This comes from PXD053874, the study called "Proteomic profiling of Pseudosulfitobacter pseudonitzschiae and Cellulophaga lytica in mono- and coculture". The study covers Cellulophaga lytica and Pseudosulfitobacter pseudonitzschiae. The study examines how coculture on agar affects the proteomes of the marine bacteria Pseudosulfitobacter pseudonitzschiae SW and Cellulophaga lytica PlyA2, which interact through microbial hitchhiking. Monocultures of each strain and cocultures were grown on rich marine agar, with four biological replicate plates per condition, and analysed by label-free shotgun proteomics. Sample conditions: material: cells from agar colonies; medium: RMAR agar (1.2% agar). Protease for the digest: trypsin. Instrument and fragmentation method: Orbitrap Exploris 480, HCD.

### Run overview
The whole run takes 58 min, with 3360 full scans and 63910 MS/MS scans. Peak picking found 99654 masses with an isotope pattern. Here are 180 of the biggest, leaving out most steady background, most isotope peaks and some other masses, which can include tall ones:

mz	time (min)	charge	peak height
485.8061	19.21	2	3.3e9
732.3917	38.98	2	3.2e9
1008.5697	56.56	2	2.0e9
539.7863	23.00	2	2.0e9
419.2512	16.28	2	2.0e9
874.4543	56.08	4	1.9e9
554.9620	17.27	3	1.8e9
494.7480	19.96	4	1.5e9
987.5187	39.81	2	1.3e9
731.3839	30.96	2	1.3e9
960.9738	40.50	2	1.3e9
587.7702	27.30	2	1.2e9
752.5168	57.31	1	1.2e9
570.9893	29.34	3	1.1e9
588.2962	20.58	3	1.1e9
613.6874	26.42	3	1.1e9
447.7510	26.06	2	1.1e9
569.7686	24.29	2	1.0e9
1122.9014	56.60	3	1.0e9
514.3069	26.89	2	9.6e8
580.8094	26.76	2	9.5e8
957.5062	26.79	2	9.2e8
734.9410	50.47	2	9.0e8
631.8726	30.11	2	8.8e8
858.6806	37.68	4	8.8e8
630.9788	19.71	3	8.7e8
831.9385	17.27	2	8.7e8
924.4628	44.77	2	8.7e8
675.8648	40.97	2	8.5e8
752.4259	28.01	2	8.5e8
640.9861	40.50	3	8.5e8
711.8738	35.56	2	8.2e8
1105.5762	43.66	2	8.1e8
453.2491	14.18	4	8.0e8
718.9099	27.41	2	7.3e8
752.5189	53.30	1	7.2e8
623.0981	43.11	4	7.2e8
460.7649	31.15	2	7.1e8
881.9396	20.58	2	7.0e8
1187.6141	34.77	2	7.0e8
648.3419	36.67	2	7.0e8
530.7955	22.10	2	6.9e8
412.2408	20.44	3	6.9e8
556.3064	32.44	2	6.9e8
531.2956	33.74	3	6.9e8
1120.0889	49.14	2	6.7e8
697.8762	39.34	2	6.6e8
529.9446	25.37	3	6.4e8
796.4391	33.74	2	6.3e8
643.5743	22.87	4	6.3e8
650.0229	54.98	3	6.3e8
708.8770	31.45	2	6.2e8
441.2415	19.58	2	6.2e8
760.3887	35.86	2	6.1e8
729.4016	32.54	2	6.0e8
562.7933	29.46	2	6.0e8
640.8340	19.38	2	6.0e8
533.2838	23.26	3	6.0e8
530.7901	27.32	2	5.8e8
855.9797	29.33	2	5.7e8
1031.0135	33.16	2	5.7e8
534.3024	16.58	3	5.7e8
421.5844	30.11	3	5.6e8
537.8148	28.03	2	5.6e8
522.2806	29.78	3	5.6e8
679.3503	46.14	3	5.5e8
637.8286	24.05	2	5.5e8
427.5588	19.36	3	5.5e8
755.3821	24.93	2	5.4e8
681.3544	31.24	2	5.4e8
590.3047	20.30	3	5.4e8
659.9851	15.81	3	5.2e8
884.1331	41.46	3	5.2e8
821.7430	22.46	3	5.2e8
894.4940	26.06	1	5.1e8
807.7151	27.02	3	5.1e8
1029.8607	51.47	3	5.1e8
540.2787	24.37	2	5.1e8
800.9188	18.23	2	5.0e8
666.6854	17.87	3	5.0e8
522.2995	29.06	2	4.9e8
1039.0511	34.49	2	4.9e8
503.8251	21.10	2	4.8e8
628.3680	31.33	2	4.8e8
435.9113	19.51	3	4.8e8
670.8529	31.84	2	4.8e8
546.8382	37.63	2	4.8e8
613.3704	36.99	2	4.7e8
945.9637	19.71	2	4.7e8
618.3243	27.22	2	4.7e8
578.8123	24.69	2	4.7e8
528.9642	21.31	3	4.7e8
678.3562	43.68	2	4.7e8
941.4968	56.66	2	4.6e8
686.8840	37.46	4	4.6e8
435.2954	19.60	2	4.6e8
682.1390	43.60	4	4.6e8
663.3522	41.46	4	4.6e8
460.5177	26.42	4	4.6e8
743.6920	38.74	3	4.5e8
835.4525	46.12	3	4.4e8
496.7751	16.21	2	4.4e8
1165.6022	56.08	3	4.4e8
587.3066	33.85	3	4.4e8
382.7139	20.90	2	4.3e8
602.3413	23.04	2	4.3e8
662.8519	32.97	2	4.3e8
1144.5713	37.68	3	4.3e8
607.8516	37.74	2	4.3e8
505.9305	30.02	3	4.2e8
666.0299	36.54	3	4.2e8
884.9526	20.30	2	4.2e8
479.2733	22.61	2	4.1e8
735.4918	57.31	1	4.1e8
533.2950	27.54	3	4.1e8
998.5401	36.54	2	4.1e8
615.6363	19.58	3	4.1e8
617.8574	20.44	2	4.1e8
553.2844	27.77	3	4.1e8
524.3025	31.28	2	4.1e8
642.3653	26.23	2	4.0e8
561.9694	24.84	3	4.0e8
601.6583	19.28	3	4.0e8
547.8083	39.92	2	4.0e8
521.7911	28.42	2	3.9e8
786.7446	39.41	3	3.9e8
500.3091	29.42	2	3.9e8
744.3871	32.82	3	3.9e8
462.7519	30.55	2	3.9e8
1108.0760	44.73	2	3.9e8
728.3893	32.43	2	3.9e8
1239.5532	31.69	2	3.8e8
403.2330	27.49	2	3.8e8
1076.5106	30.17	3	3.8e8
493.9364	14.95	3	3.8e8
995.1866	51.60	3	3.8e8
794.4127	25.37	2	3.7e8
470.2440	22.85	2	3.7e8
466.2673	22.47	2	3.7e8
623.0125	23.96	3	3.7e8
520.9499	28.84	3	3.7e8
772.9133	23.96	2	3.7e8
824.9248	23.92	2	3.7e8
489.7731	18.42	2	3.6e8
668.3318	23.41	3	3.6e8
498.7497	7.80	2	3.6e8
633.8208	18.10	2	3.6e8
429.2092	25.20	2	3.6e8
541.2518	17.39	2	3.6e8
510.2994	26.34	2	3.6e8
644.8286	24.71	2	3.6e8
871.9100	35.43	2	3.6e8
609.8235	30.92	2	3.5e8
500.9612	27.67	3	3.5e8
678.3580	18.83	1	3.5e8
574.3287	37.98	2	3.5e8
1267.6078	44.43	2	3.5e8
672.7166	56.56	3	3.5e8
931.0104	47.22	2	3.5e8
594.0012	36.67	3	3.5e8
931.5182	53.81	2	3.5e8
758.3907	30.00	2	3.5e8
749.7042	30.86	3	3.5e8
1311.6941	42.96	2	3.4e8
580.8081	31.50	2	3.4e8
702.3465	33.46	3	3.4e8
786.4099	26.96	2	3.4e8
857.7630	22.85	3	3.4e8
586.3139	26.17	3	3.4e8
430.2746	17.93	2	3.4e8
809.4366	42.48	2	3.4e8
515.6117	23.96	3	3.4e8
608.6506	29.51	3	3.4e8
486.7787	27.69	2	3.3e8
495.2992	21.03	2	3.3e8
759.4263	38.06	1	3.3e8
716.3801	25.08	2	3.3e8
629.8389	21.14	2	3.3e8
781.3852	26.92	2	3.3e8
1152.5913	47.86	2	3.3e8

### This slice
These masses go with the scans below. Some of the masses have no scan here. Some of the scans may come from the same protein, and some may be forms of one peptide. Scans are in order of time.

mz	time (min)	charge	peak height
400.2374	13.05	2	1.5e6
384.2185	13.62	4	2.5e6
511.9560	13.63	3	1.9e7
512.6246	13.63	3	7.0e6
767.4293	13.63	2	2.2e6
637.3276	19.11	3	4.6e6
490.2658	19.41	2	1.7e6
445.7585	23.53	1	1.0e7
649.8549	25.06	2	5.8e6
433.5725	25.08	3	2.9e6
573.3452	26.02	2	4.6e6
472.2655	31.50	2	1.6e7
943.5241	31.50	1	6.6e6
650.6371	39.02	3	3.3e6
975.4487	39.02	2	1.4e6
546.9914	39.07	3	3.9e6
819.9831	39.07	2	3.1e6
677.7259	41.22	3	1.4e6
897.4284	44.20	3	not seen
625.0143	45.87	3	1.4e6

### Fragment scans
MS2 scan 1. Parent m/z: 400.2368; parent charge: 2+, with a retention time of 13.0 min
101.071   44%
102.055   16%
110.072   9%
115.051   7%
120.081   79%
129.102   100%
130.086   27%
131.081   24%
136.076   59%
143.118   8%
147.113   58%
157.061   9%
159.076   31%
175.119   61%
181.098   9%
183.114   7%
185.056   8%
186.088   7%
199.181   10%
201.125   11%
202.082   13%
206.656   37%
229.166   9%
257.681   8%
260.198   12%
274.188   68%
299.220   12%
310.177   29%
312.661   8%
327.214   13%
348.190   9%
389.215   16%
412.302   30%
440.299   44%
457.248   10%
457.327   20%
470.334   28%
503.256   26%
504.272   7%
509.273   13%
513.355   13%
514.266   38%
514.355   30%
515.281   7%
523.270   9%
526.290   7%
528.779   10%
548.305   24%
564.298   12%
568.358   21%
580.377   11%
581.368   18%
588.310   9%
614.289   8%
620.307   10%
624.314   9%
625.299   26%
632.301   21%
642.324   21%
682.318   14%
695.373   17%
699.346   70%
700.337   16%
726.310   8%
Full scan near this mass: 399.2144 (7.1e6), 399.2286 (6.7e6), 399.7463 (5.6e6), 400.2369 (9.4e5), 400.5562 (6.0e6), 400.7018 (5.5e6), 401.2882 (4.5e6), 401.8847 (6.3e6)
Peak labels: {"147.113": "y1 +K", "260.198": "y2 +I", "470.334": "y4 +PL", "202.082": "b2 +SN", "129.102": "y1-H2O", "130.086": "y1-NH3", "581.368": "y5-NH3", "185.056": "b2-NH3", "101.071": "immonium Q"}
Best candidate: SNQPLIK, probability 90%
Source protein: Ribosome-binding factor A (rbfA, F0RGU0)
Probably co-isolated: IRGLQENDVR [z=3] - y1 175.119, y2 274.188, b3 327.214, y3 389.215, b4 440.299, y4 503.256, b5 568.358, y5 632.301

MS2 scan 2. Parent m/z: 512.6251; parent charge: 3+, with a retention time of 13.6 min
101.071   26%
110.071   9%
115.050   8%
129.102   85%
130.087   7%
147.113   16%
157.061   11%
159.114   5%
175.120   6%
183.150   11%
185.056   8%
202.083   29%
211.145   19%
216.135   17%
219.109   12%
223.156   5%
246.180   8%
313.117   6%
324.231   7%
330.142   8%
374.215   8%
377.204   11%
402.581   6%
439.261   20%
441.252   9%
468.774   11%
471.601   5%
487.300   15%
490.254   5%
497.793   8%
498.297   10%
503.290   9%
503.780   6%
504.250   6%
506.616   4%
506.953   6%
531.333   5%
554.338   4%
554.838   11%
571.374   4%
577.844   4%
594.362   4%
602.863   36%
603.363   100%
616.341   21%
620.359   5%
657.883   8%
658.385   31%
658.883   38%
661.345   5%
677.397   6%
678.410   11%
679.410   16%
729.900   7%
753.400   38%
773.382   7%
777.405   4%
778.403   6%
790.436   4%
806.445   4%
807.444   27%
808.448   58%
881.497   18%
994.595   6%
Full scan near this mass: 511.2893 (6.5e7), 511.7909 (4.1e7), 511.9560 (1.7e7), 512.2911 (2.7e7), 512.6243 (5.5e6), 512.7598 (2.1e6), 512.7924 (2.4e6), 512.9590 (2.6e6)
Peak labels: {"175.120": "y1 +R", "374.215": "y3 +AQ", "487.300": "y4 +L", "616.341": "y5 +E", "753.400": "y6 +H", "377.204": "y6++", "881.497": "y7 +K", "441.252": "y7++", "497.793": "y8++ +I", "554.338": "y9++ +L", "602.863": "y10++ +P", "202.083": "b2 +SN", "330.142": "b3 +Q", "657.883": "y11-H2O++", "658.385": "y11-NH3++", "185.056": "b2-NH3", "313.117": "b3-NH3", "324.231": "internal-PLI", "101.071": "immonium Q", "110.071": "immonium H", "498.297": "y8++ isotope", "554.838": "y9++ isotope", "603.363": "y10++ isotope", "658.883": "y11-NH3++ isotope"}
Best candidate: SNQPLIKHELAQR via the M+2 peak, probability 99%
Source protein: Ribosome-binding factor A (rbfA, F0RGU0)

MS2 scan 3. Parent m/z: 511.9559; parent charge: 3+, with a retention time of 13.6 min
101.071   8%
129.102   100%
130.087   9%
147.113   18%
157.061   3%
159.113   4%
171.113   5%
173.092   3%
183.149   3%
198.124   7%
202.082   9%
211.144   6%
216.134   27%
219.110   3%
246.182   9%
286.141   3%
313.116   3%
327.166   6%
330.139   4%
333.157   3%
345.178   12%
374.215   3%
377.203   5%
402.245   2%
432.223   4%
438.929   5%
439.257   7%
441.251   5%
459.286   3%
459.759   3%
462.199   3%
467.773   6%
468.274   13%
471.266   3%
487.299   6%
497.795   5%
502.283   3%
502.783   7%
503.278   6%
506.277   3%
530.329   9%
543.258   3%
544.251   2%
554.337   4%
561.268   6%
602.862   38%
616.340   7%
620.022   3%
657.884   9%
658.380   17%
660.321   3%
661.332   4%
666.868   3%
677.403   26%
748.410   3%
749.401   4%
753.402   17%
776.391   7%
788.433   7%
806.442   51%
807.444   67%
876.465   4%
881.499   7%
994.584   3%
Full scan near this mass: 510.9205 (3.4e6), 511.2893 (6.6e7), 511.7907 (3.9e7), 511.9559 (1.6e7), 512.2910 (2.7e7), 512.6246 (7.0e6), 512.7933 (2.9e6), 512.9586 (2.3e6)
Compared with scan 1, this peptide measures about 734.39 Da heavier. The peaks in common include scan 1's b2. Moved by the same mass: scan 1's y1 to 881.499 (y7 here), y2 to 994.584 (y8 here).
Peak labels: {"374.215": "y3 +AQR", "487.299": "y4 +L", "616.340": "y5 +E", "753.402": "y6 +H", "377.203": "y6++", "881.499": "y7 +K", "441.251": "y7++", "994.584": "y8 +I", "497.795": "y8++", "554.337": "y9++ +L", "602.862": "y10++ +P", "402.245": "y10+++", "202.082": "b2 +SN", "330.139": "b3 +Q", "459.759": "b8++", "657.884": "y11-H2O++", "658.380": "y11-NH3++", "313.116": "b3-NH3", "506.277": "precursor-NH3+++", "101.071": "immonium Q"}
Best candidate: SNQPLIKHELAQR, probability 99%
Source protein: Ribosome-binding factor A (rbfA, F0RGU0)
Probably co-isolated: SKEFANVVK [z=2] - y1 147.113, b2 216.134, y2 246.182, b3 345.178, y5 530.329, y6 677.403, b7 776.391, y7 806.442

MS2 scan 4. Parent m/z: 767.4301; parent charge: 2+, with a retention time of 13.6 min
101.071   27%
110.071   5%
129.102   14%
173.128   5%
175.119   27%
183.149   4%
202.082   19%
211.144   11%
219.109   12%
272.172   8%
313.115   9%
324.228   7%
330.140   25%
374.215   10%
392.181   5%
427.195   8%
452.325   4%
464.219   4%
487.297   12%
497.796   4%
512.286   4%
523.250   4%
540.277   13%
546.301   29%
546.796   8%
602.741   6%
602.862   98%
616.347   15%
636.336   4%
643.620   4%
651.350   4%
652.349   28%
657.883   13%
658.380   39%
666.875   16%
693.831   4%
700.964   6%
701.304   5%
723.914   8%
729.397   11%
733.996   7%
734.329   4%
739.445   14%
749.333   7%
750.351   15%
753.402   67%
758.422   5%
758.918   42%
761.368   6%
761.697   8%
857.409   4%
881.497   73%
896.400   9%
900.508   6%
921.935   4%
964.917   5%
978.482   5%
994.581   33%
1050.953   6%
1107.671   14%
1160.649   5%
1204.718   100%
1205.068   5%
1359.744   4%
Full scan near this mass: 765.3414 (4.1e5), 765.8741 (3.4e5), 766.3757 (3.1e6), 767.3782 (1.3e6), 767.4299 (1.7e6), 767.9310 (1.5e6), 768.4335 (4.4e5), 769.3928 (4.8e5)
Same neutral mass as scan 3, at another charge and at about the same time. The peaks in common include that scan's y3, y4, y5, y6, y7, y8, y8++ and y10++.
Peak labels: {"175.119": "y1 +R", "374.215": "y3 +AQ", "487.297": "y4 +L", "616.347": "y5 +E", "753.402": "y6 +H", "881.497": "y7 +K", "994.581": "y8 +I", "497.796": "y8++", "1107.671": "y9 +L", "1204.718": "y10 +P", "602.862": "y10++", "723.914": "y12++ +NQ", "202.082": "b2 +SN", "330.140": "b3 +Q", "427.195": "b4 +P", "540.277": "b5 +L", "1160.649": "b10", "1359.744": "b12 +AQ", "657.883": "y11-H2O++", "658.380": "y11-NH3++", "313.115": "b3-NH3", "523.250": "b5-NH3", "636.336": "b6-NH3", "900.508": "b8-H2O", "512.286": "a5", "758.422": "precursor-H2O++", "758.918": "precursor-NH3++", "183.149": "internal-PL-CO", "211.144": "internal-PL", "324.228": "internal-PLI", "452.325": "internal-PLIK", "101.071": "immonium Q", "110.071": "immonium H"}
Best candidate: SNQPLIKHELAQR, probability 99%
Source protein: Ribosome-binding factor A (rbfA, F0RGU0)

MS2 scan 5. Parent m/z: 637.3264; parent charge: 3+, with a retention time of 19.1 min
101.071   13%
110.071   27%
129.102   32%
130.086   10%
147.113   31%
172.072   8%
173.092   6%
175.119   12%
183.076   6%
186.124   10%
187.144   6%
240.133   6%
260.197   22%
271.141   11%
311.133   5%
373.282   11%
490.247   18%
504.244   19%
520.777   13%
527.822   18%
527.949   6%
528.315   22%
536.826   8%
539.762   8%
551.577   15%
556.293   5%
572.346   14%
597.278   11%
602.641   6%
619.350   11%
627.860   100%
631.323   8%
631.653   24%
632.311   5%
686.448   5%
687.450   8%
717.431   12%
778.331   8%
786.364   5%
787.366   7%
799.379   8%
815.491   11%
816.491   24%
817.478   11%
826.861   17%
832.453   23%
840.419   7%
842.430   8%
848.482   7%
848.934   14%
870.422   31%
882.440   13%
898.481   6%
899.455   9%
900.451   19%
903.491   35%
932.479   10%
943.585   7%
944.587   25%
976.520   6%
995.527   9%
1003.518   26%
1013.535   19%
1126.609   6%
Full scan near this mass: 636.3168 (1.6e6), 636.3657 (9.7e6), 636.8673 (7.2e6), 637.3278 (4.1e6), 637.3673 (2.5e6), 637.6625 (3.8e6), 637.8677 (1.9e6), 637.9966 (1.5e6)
Peak labels: {"175.119": "y1 +R", "717.431": "y6", "832.453": "y7 +D", "903.491": "y8 +A", "520.777": "y9++ +H", "556.293": "y10++ +A", "527.949": "y13+++ +RWQ", "848.934": "y14++ +D", "799.379": "b6", "870.422": "b7 +A", "504.244": "b8++ +H", "539.762": "b9++ +A", "597.278": "b10++ +D", "840.419": "y14-NH3++", "311.133": "b3-H2O", "186.124": "a2", "842.430": "a7", "631.323": "precursor-H2O+++", "631.653": "precursor-NH3+++", "101.071": "immonium Q", "110.071": "immonium H"}
Best candidate: NVDRWQAHADNTTIIR, probability 99%
Source protein: Glutaryl-7-aminocephalosporanic-acid acylase (Celly_0876, F0RD21)
Probably co-isolated: EAQKEEAILLK [z=2] - y1 147.113, y2 260.197, y3 373.282, y6 686.448, b7 786.364, y7 815.491, y8 943.585

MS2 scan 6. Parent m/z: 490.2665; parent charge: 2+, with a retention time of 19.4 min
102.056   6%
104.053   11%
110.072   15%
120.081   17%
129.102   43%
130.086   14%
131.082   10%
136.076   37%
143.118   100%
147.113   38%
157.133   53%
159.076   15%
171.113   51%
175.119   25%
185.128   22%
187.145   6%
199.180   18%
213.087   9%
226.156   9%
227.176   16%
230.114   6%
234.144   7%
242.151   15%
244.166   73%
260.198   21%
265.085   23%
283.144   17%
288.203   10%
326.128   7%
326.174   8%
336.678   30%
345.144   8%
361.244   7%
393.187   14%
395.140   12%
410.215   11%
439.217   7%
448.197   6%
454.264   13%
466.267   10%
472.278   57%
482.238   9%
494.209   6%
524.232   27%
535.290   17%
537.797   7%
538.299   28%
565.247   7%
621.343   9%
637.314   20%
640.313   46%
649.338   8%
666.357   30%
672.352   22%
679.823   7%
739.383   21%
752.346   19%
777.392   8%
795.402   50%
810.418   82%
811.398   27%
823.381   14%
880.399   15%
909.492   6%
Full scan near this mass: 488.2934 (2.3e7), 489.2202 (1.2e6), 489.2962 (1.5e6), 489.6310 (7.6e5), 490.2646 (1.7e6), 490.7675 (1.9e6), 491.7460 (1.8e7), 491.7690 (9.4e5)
Peak labels: {"175.119": "y1 +R", "288.203": "y2 +I", "538.299": "y4 +SY", "666.357": "y5 +Q", "795.402": "y6 +E", "185.128": "b2 +AL", "777.392": "y6-H2O", "157.133": "a2", "102.056": "immonium E", "136.076": "immonium Y"}
Best candidate: ALEQSYIR, probability 99%
Source protein: Glutaryl-7-aminocephalosporanic-acid acylase (Celly_0876, F0RD21)

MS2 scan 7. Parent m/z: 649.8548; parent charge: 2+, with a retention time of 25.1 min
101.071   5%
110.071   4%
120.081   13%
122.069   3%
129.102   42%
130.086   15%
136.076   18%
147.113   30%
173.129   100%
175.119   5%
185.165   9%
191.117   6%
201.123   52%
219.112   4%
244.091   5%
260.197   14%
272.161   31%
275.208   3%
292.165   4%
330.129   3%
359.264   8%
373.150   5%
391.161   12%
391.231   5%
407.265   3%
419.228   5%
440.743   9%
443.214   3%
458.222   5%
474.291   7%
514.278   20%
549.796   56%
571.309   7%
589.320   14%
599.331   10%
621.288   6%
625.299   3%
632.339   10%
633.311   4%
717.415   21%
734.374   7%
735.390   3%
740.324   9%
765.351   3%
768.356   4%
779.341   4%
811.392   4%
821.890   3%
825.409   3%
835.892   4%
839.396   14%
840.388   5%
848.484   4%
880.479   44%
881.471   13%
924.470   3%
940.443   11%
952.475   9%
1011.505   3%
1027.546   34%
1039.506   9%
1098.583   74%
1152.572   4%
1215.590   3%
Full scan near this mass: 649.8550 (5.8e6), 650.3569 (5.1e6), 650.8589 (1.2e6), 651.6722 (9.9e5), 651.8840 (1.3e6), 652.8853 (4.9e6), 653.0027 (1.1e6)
Peak labels: {"147.113": "y1 +K", "260.197": "y2 +L", "359.264": "y3 +V", "474.291": "y4 +D", "589.320": "y5 +D", "717.415": "y6 +K", "880.479": "y7 +Y", "440.743": "y7++", "1027.546": "y8 +F", "514.278": "y8++", "1098.583": "y9 +A", "549.796": "y9++", "599.331": "y10++ +V", "201.123": "b2 +TV", "272.161": "b3 +A", "419.228": "b4 +F", "825.409": "b7 +YKD", "940.443": "b8 +D", "1039.506": "b9 +V", "129.102": "y1-H2O", "130.086": "y1-NH3", "571.309": "y5-H2O", "173.129": "a2", "391.231": "a4", "191.117": "internal-AF-CO", "219.112": "internal-AF", "292.165": "internal-YK", "330.129": "internal-DDV", "443.214": "internal-DDVL", "458.222": "internal-KDDV", "120.081": "immonium F", "136.076": "immonium Y"}
Best candidate: TVAFYKDDVLK, probability 99%
Source protein: Glutaryl-7-aminocephalosporanic-acid acylase (Celly_0876, F0RD21)

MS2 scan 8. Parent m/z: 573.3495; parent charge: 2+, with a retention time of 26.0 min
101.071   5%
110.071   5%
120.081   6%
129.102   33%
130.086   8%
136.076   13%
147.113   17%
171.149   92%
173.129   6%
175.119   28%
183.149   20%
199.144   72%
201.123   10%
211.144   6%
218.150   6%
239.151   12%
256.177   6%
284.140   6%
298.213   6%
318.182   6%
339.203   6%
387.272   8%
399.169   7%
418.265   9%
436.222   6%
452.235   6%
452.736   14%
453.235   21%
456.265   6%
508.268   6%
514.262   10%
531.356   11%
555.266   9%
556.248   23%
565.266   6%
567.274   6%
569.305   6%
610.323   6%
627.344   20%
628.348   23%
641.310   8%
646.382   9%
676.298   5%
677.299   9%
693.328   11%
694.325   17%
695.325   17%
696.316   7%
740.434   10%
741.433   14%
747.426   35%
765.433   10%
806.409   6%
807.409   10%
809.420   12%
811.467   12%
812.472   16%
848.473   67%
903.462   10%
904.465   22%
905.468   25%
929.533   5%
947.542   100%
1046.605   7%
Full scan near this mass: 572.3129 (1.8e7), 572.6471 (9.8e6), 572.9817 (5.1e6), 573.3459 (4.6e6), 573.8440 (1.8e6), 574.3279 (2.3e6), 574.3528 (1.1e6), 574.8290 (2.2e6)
Peak labels: {"147.113": "y1 +K", "218.150": "y2 +A", "418.265": "y4 +SI", "531.356": "y5 +L", "646.382": "y6 +D", "747.426": "y7 +T", "848.473": "y8 +T", "947.542": "y9 +V", "1046.605": "y10 +V", "199.144": "b2 +VV", "298.213": "b3 +V", "129.102": "y1-H2O", "130.086": "y1-NH3", "201.123": "y2-NH3", "929.533": "y9-H2O", "171.149": "a2"}
Best candidate: VVVTTDLSIAK, probability 90%
Source protein: Ribosome-binding factor A (rbfA, F0RGU0)

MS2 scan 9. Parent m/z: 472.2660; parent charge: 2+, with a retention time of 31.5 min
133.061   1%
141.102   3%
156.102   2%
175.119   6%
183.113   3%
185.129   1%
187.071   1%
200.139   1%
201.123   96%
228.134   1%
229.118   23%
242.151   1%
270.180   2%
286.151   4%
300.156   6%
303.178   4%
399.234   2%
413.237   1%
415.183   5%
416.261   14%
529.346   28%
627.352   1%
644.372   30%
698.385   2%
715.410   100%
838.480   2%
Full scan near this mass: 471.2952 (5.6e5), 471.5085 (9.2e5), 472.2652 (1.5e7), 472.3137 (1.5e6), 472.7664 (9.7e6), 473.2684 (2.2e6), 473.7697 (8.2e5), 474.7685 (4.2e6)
Peak labels: {"175.119": "y1 +R", "303.178": "y2 +Q", "416.261": "y3 +L", "529.346": "y4 +I", "644.372": "y5 +D", "715.410": "y6 +A", "229.118": "b2 +DI", "300.156": "b3 +A", "415.183": "b4 +D", "286.151": "y2-NH3", "399.234": "y3-NH3", "627.352": "y5-NH3", "698.385": "y6-NH3", "201.123": "a2", "185.129": "internal-IA", "187.071": "internal-AD", "242.151": "internal-LQ", "413.237": "internal-IADI"}
Best candidate: DIADILQR, probability 99%
Source protein: Ribosome-binding factor A (rbfA, F0RGU0)

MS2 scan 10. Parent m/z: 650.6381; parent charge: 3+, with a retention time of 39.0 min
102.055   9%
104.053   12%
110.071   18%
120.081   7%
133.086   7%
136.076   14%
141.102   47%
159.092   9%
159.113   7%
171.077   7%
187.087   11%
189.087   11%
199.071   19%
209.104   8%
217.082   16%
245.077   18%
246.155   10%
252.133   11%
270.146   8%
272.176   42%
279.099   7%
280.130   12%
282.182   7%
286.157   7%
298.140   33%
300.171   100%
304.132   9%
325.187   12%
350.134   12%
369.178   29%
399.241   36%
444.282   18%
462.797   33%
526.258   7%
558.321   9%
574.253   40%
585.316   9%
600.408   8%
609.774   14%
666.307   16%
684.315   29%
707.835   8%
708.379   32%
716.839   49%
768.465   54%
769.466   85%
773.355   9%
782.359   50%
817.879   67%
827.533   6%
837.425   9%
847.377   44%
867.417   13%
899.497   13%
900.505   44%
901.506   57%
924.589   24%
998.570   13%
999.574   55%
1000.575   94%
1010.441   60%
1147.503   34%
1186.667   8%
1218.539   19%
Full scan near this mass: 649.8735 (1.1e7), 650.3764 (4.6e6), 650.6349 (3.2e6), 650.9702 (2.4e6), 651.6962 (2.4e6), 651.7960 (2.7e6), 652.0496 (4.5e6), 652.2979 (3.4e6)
Peak labels: {"684.315": "y6", "847.377": "y7 +Y", "1010.441": "y8 +Y", "1147.503": "y9 +H", "574.253": "y9++", "1218.539": "y10 +A", "609.774": "y10++", "716.839": "y12++ +TL", "782.359": "y13++ +M", "817.879": "y14++ +A", "867.417": "y15++ +V", "217.082": "b2 +ES", "707.835": "y12-H2O++", "773.355": "y13-H2O++", "199.071": "b2-H2O", "298.140": "b3-H2O", "369.178": "b4-H2O", "102.055": "a1", "189.087": "a2", "304.132": "internal-AMT", "104.053": "immonium M", "110.071": "immonium H", "136.076": "immonium Y"}
Best candidate: ESVAMTLAHYYGTMYGR, probability 99%
Source protein: Glutaryl-7-aminocephalosporanic-acid acylase (Celly_0876, F0RD21)

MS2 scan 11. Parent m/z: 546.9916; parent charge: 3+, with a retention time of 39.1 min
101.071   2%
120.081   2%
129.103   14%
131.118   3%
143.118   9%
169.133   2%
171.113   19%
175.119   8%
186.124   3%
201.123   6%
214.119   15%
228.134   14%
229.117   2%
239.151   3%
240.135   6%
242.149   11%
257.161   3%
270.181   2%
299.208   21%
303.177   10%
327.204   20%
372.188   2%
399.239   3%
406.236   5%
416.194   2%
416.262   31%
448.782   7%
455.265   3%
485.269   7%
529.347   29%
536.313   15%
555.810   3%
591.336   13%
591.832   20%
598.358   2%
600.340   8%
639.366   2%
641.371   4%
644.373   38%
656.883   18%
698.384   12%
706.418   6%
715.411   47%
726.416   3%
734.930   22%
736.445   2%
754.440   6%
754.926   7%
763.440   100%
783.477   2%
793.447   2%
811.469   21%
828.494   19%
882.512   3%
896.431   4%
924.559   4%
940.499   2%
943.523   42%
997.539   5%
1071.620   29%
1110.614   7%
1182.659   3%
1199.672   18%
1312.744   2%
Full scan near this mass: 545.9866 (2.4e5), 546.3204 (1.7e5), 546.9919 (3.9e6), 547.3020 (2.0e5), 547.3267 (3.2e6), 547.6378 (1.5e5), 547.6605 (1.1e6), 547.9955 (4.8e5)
Compared with scan 9, the neutral mass is about 695.44 Da heavier. Shared peaks include scan 9's y1, y2, y3, y4, y5 and y6. Moved by the same mass: scan 9's b2 to 924.559 (b9 here), b4 to 1110.614 (b11 here).
Peak labels: {"175.119": "y1 +R", "303.177": "y2 +Q", "416.262": "y3 +L", "529.347": "y4 +I", "644.373": "y5 +D", "715.411": "y6 +A", "828.494": "y7 +I", "943.523": "y8 +D", "1071.620": "y9 +K", "536.313": "y9++", "1199.672": "y10 +Q", "600.340": "y10++", "656.883": "y11++ +I", "706.418": "y12++ +V", "734.930": "y13++ +G", "763.440": "y14++ +G", "171.113": "b2 +IG", "228.134": "b3 +G", "327.204": "b4 +V", "811.469": "b8", "406.236": "b8++", "924.559": "b9 +I", "1110.614": "b11 +AD", "555.810": "b11++", "399.239": "y3-NH3", "698.384": "y6-NH3", "1182.659": "y10-NH3", "591.336": "y10-H2O++", "591.832": "y10-NH3++", "726.416": "y13-NH3++", "754.440": "y14-H2O++", "754.926": "y14-NH3++", "143.118": "a2", "299.208": "a4", "783.477": "a8", "201.123": "internal-DI-CO", "214.119": "internal-GGV", "229.117": "internal-DI", "242.149": "internal-IQ", "257.161": "internal-QK", "270.181": "internal-GVI", "372.188": "internal-QKD", "485.269": "internal-IQKD", "101.071": "immonium Q"}
Best candidate: IGGVIQKDIADILQR, probability 99%
Source protein: Ribosome-binding factor A (rbfA, F0RGU0)

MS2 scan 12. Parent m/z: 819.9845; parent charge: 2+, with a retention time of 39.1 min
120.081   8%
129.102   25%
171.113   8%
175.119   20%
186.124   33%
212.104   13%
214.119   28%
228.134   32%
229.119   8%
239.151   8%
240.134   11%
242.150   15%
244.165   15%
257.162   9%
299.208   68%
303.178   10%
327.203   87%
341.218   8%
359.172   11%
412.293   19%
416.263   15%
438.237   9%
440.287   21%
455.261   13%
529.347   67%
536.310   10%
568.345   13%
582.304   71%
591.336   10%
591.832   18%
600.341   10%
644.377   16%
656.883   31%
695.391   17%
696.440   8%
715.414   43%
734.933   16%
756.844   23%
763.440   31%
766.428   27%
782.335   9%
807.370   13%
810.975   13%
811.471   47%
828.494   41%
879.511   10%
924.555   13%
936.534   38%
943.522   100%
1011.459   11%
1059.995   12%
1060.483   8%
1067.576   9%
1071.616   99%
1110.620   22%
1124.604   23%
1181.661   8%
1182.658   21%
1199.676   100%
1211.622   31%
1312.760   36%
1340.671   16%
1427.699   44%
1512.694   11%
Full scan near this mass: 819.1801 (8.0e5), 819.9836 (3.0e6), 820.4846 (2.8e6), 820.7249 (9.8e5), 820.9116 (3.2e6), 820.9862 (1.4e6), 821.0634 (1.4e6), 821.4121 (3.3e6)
Same neutral mass as scan 11, at another charge and at about the same time. The peaks in common include scan 11's y8, y9, y9++, y10, y10++, y11++, y13++ and y14++.
Peak labels: {"175.119": "y1 +R", "303.178": "y2 +Q", "416.263": "y3 +L", "529.347": "y4 +I", "644.377": "y5 +D", "715.414": "y6 +A", "828.494": "y7 +I", "943.522": "y8 +D", "1071.616": "y9 +K", "536.310": "y9++", "1199.676": "y10 +Q", "600.341": "y10++", "1312.760": "y11 +I", "656.883": "y11++", "734.933": "y13++ +GV", "763.440": "y14++ +G", "171.113": "b2 +IG", "228.134": "b3 +G", "327.203": "b4 +V", "440.287": "b5 +I", "568.345": "b6 +Q", "696.440": "b7 +K", "811.471": "b8 +D", "924.555": "b9 +I", "1110.620": "b11 +AD", "1181.661": "y10-H2O", "1182.658": "y10-NH3", "591.336": "y10-H2O++", "591.832": "y10-NH3++", "299.208": "a4", "412.293": "a5", "810.975": "precursor-H2O++", "229.119": "internal-DI", "242.150": "internal-IQ", "257.162": "internal-QK", "341.218": "internal-VIQ"}
Best candidate: IGGVIQKDIADILQR, probability 99%
Source protein: Ribosome-binding factor A (rbfA, F0RGU0)
Probably co-isolated: NVSESGMGLAIPFYR [z=2] - b2 214.119, y4 582.304, y5 695.391, y6 766.428, y7 879.511, y8 936.534, y9 1067.576, y11 1211.622, y12 1340.671, y13 1427.699

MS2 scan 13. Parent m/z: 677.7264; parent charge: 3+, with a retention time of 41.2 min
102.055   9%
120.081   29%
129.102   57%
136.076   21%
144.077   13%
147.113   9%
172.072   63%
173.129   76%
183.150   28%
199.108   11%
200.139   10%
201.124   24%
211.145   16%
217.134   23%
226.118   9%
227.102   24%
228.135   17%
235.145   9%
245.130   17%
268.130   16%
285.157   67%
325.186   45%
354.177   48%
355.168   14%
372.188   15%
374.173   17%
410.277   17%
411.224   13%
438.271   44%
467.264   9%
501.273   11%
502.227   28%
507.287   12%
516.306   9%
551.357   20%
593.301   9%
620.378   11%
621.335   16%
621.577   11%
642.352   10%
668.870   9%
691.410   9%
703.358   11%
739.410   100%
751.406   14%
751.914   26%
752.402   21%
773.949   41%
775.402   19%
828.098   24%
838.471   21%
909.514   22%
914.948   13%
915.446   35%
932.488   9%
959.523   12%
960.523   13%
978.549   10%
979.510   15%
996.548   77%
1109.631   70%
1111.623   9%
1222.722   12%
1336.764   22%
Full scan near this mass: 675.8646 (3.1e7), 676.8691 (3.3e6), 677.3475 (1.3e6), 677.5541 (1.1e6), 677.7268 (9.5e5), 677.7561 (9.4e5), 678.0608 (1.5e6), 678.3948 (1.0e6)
Peak labels: {"147.113": "y1 +K", "642.352": "y6", "739.410": "y7 +P", "838.471": "y8 +V", "909.514": "y9 +A", "996.548": "y10 +S", "1109.631": "y11 +L", "1222.722": "y12 +I", "1336.764": "y13 +N", "773.949": "y15++ +PI", "172.072": "b2 +NG", "285.157": "b3 +I", "372.188": "b4 +S", "129.102": "y1-H2O", "201.124": "y4-NH3++", "979.510": "y10-NH3", "268.130": "b3-NH3", "354.177": "b4-H2O", "467.264": "b5-H2O", "144.077": "a2", "183.150": "internal-IP-CO", "200.139": "internal-IN-CO", "211.145": "internal-IP", "228.135": "internal-IN", "325.186": "internal-PIN", "438.271": "internal-IPIN", "551.357": "internal-PINIL", "593.301": "internal-PHSSAI"}
Best candidate: NGISIPINILSAVPHSSAIK, probability 99%
Source protein: Diaminobutyrate decarboxylase (Celly_1917, F0RD39)

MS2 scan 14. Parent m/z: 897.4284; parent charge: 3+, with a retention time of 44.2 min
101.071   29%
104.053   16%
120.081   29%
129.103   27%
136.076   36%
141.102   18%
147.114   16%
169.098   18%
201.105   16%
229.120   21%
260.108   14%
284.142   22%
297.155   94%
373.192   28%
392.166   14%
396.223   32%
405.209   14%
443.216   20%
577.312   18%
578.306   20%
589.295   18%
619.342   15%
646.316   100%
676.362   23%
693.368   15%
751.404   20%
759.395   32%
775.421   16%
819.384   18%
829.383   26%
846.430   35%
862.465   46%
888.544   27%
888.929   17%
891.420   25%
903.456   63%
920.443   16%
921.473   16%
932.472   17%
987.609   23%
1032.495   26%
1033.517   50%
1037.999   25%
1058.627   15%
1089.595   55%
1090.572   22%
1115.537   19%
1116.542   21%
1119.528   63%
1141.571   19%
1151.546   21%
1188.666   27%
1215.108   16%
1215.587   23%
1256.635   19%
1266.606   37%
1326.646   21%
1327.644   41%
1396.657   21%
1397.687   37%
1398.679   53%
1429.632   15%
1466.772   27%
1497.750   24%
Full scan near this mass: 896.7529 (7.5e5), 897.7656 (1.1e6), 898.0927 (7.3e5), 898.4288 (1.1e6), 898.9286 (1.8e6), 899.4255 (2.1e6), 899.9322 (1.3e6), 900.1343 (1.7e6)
Peak labels: {"589.295": "y5", "646.316": "y6 +G", "759.395": "y7 +I", "846.430": "y8 +S", "903.456": "y9 +G", "1032.495": "y10 +E", "1119.528": "y11 +S", "1266.606": "y12 +F", "829.383": "y15++ +PMY", "619.342": "b5", "1033.517": "b8 +PWM", "891.420": "precursor-H2O+++", "392.166": "internal-PMY", "104.053": "immonium M", "120.081": "immonium F", "136.076": "immonium Y"}
Best candidate: LTKFEPWMPMYFSEGSIGGDIER, probability 99%
Source protein: Glutaryl-7-aminocephalosporanic-acid acylase (Celly_0876, F0RD21)

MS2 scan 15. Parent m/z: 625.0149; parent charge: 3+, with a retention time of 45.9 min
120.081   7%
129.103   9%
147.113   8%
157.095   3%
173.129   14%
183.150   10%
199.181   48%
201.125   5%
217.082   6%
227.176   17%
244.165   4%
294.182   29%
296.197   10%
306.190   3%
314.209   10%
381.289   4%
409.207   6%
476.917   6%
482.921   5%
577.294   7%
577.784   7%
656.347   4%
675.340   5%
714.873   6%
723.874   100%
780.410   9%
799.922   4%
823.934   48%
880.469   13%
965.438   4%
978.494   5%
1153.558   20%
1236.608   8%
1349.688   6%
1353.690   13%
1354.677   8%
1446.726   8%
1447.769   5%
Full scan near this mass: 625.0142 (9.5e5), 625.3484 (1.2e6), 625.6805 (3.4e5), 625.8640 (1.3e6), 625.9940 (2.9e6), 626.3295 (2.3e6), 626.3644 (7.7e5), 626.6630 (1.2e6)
Peak labels: {"147.113": "y1 +K", "294.182": "y2 +F", "409.207": "y3 +D", "1236.608": "y9", "1349.688": "y10 +I", "675.340": "y10++", "1446.726": "y11 +P", "723.874": "y11++", "780.410": "y12++ +L", "823.934": "y13++ +S", "880.469": "y14++ +L", "227.176": "b2 +LL", "314.209": "b3 +S", "129.103": "y1-H2O", "714.873": "y11-H2O++", "296.197": "b3-H2O", "199.181": "a2", "173.129": "internal-LS-CO", "201.125": "internal-LS", "120.081": "immonium F"}
Best candidate: LLSLPIEELRNWDFK, probability 99%
Source protein: Glutaryl-7-aminocephalosporanic-acid acylase (Celly_0876, F0RD21)

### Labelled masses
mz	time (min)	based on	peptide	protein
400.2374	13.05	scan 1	SNQPLIK	rbfA
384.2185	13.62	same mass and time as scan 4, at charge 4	SNQPLIKHELAQR	rbfA
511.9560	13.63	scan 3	SNQPLIKHELAQR	rbfA
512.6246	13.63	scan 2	SNQPLIKHELAQR via the M+2 peak	rbfA
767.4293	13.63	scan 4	SNQPLIKHELAQR	rbfA
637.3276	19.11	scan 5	NVDRWQAHADNTTIIR	Glutaryl-7-aminocephalosporanic-acid acylase (F0RD21)
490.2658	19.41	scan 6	ALEQSYIR	Glutaryl-7-aminocephalosporanic-acid acylase (F0RD21)
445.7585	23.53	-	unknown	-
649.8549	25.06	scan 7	TVAFYKDDVLK	Glutaryl-7-aminocephalosporanic-acid acylase (F0RD21)
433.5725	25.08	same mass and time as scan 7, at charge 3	TVAFYKDDVLK	Glutaryl-7-aminocephalosporanic-acid acylase (F0RD21)
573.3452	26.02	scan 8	VVVTTDLSIAK	rbfA
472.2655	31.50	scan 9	DIADILQR	rbfA
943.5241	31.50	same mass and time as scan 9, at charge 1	DIADILQR	rbfA
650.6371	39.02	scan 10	ESVAMTLAHYYGTMYGR	Glutaryl-7-aminocephalosporanic-acid acylase (F0RD21)
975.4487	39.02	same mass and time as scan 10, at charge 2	ESVAMTLAHYYGTMYGR	Glutaryl-7-aminocephalosporanic-acid acylase (F0RD21)
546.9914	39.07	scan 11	IGGVIQKDIADILQR	rbfA
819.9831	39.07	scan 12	IGGVIQKDIADILQR	rbfA
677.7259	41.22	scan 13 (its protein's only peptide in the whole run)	NGISIPINILSAVPHSSAIK	Diaminobutyrate decarboxylase (F0RD39) (rests on one peptide)
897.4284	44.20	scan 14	LTKFEPWMPMYFSEGSIGGDIER	Glutaryl-7-aminocephalosporanic-acid acylase (F0RD21)
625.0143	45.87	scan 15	LLSLPIEELRNWDFK	Glutaryl-7-aminocephalosporanic-acid acylase (F0RD21)

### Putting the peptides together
- Scans 1, 2, 3, 4, 8, 9, 11 and 12: 5 peptides of Ribosome-binding factor A (rbfA, F0RGU0). These scans cover residues 9-23, 40-50 and 70-82 of its 130 residues.
- Scans 5, 6, 7, 10, 14 and 15: 6 peptides of Glutaryl-7-aminocephalosporanic-acid acylase (Celly_0876, F0RD21). These scans cover residues 26-41, 145-167, 350-357, 522-536, 540-556 and 705-715 of its 727 residues.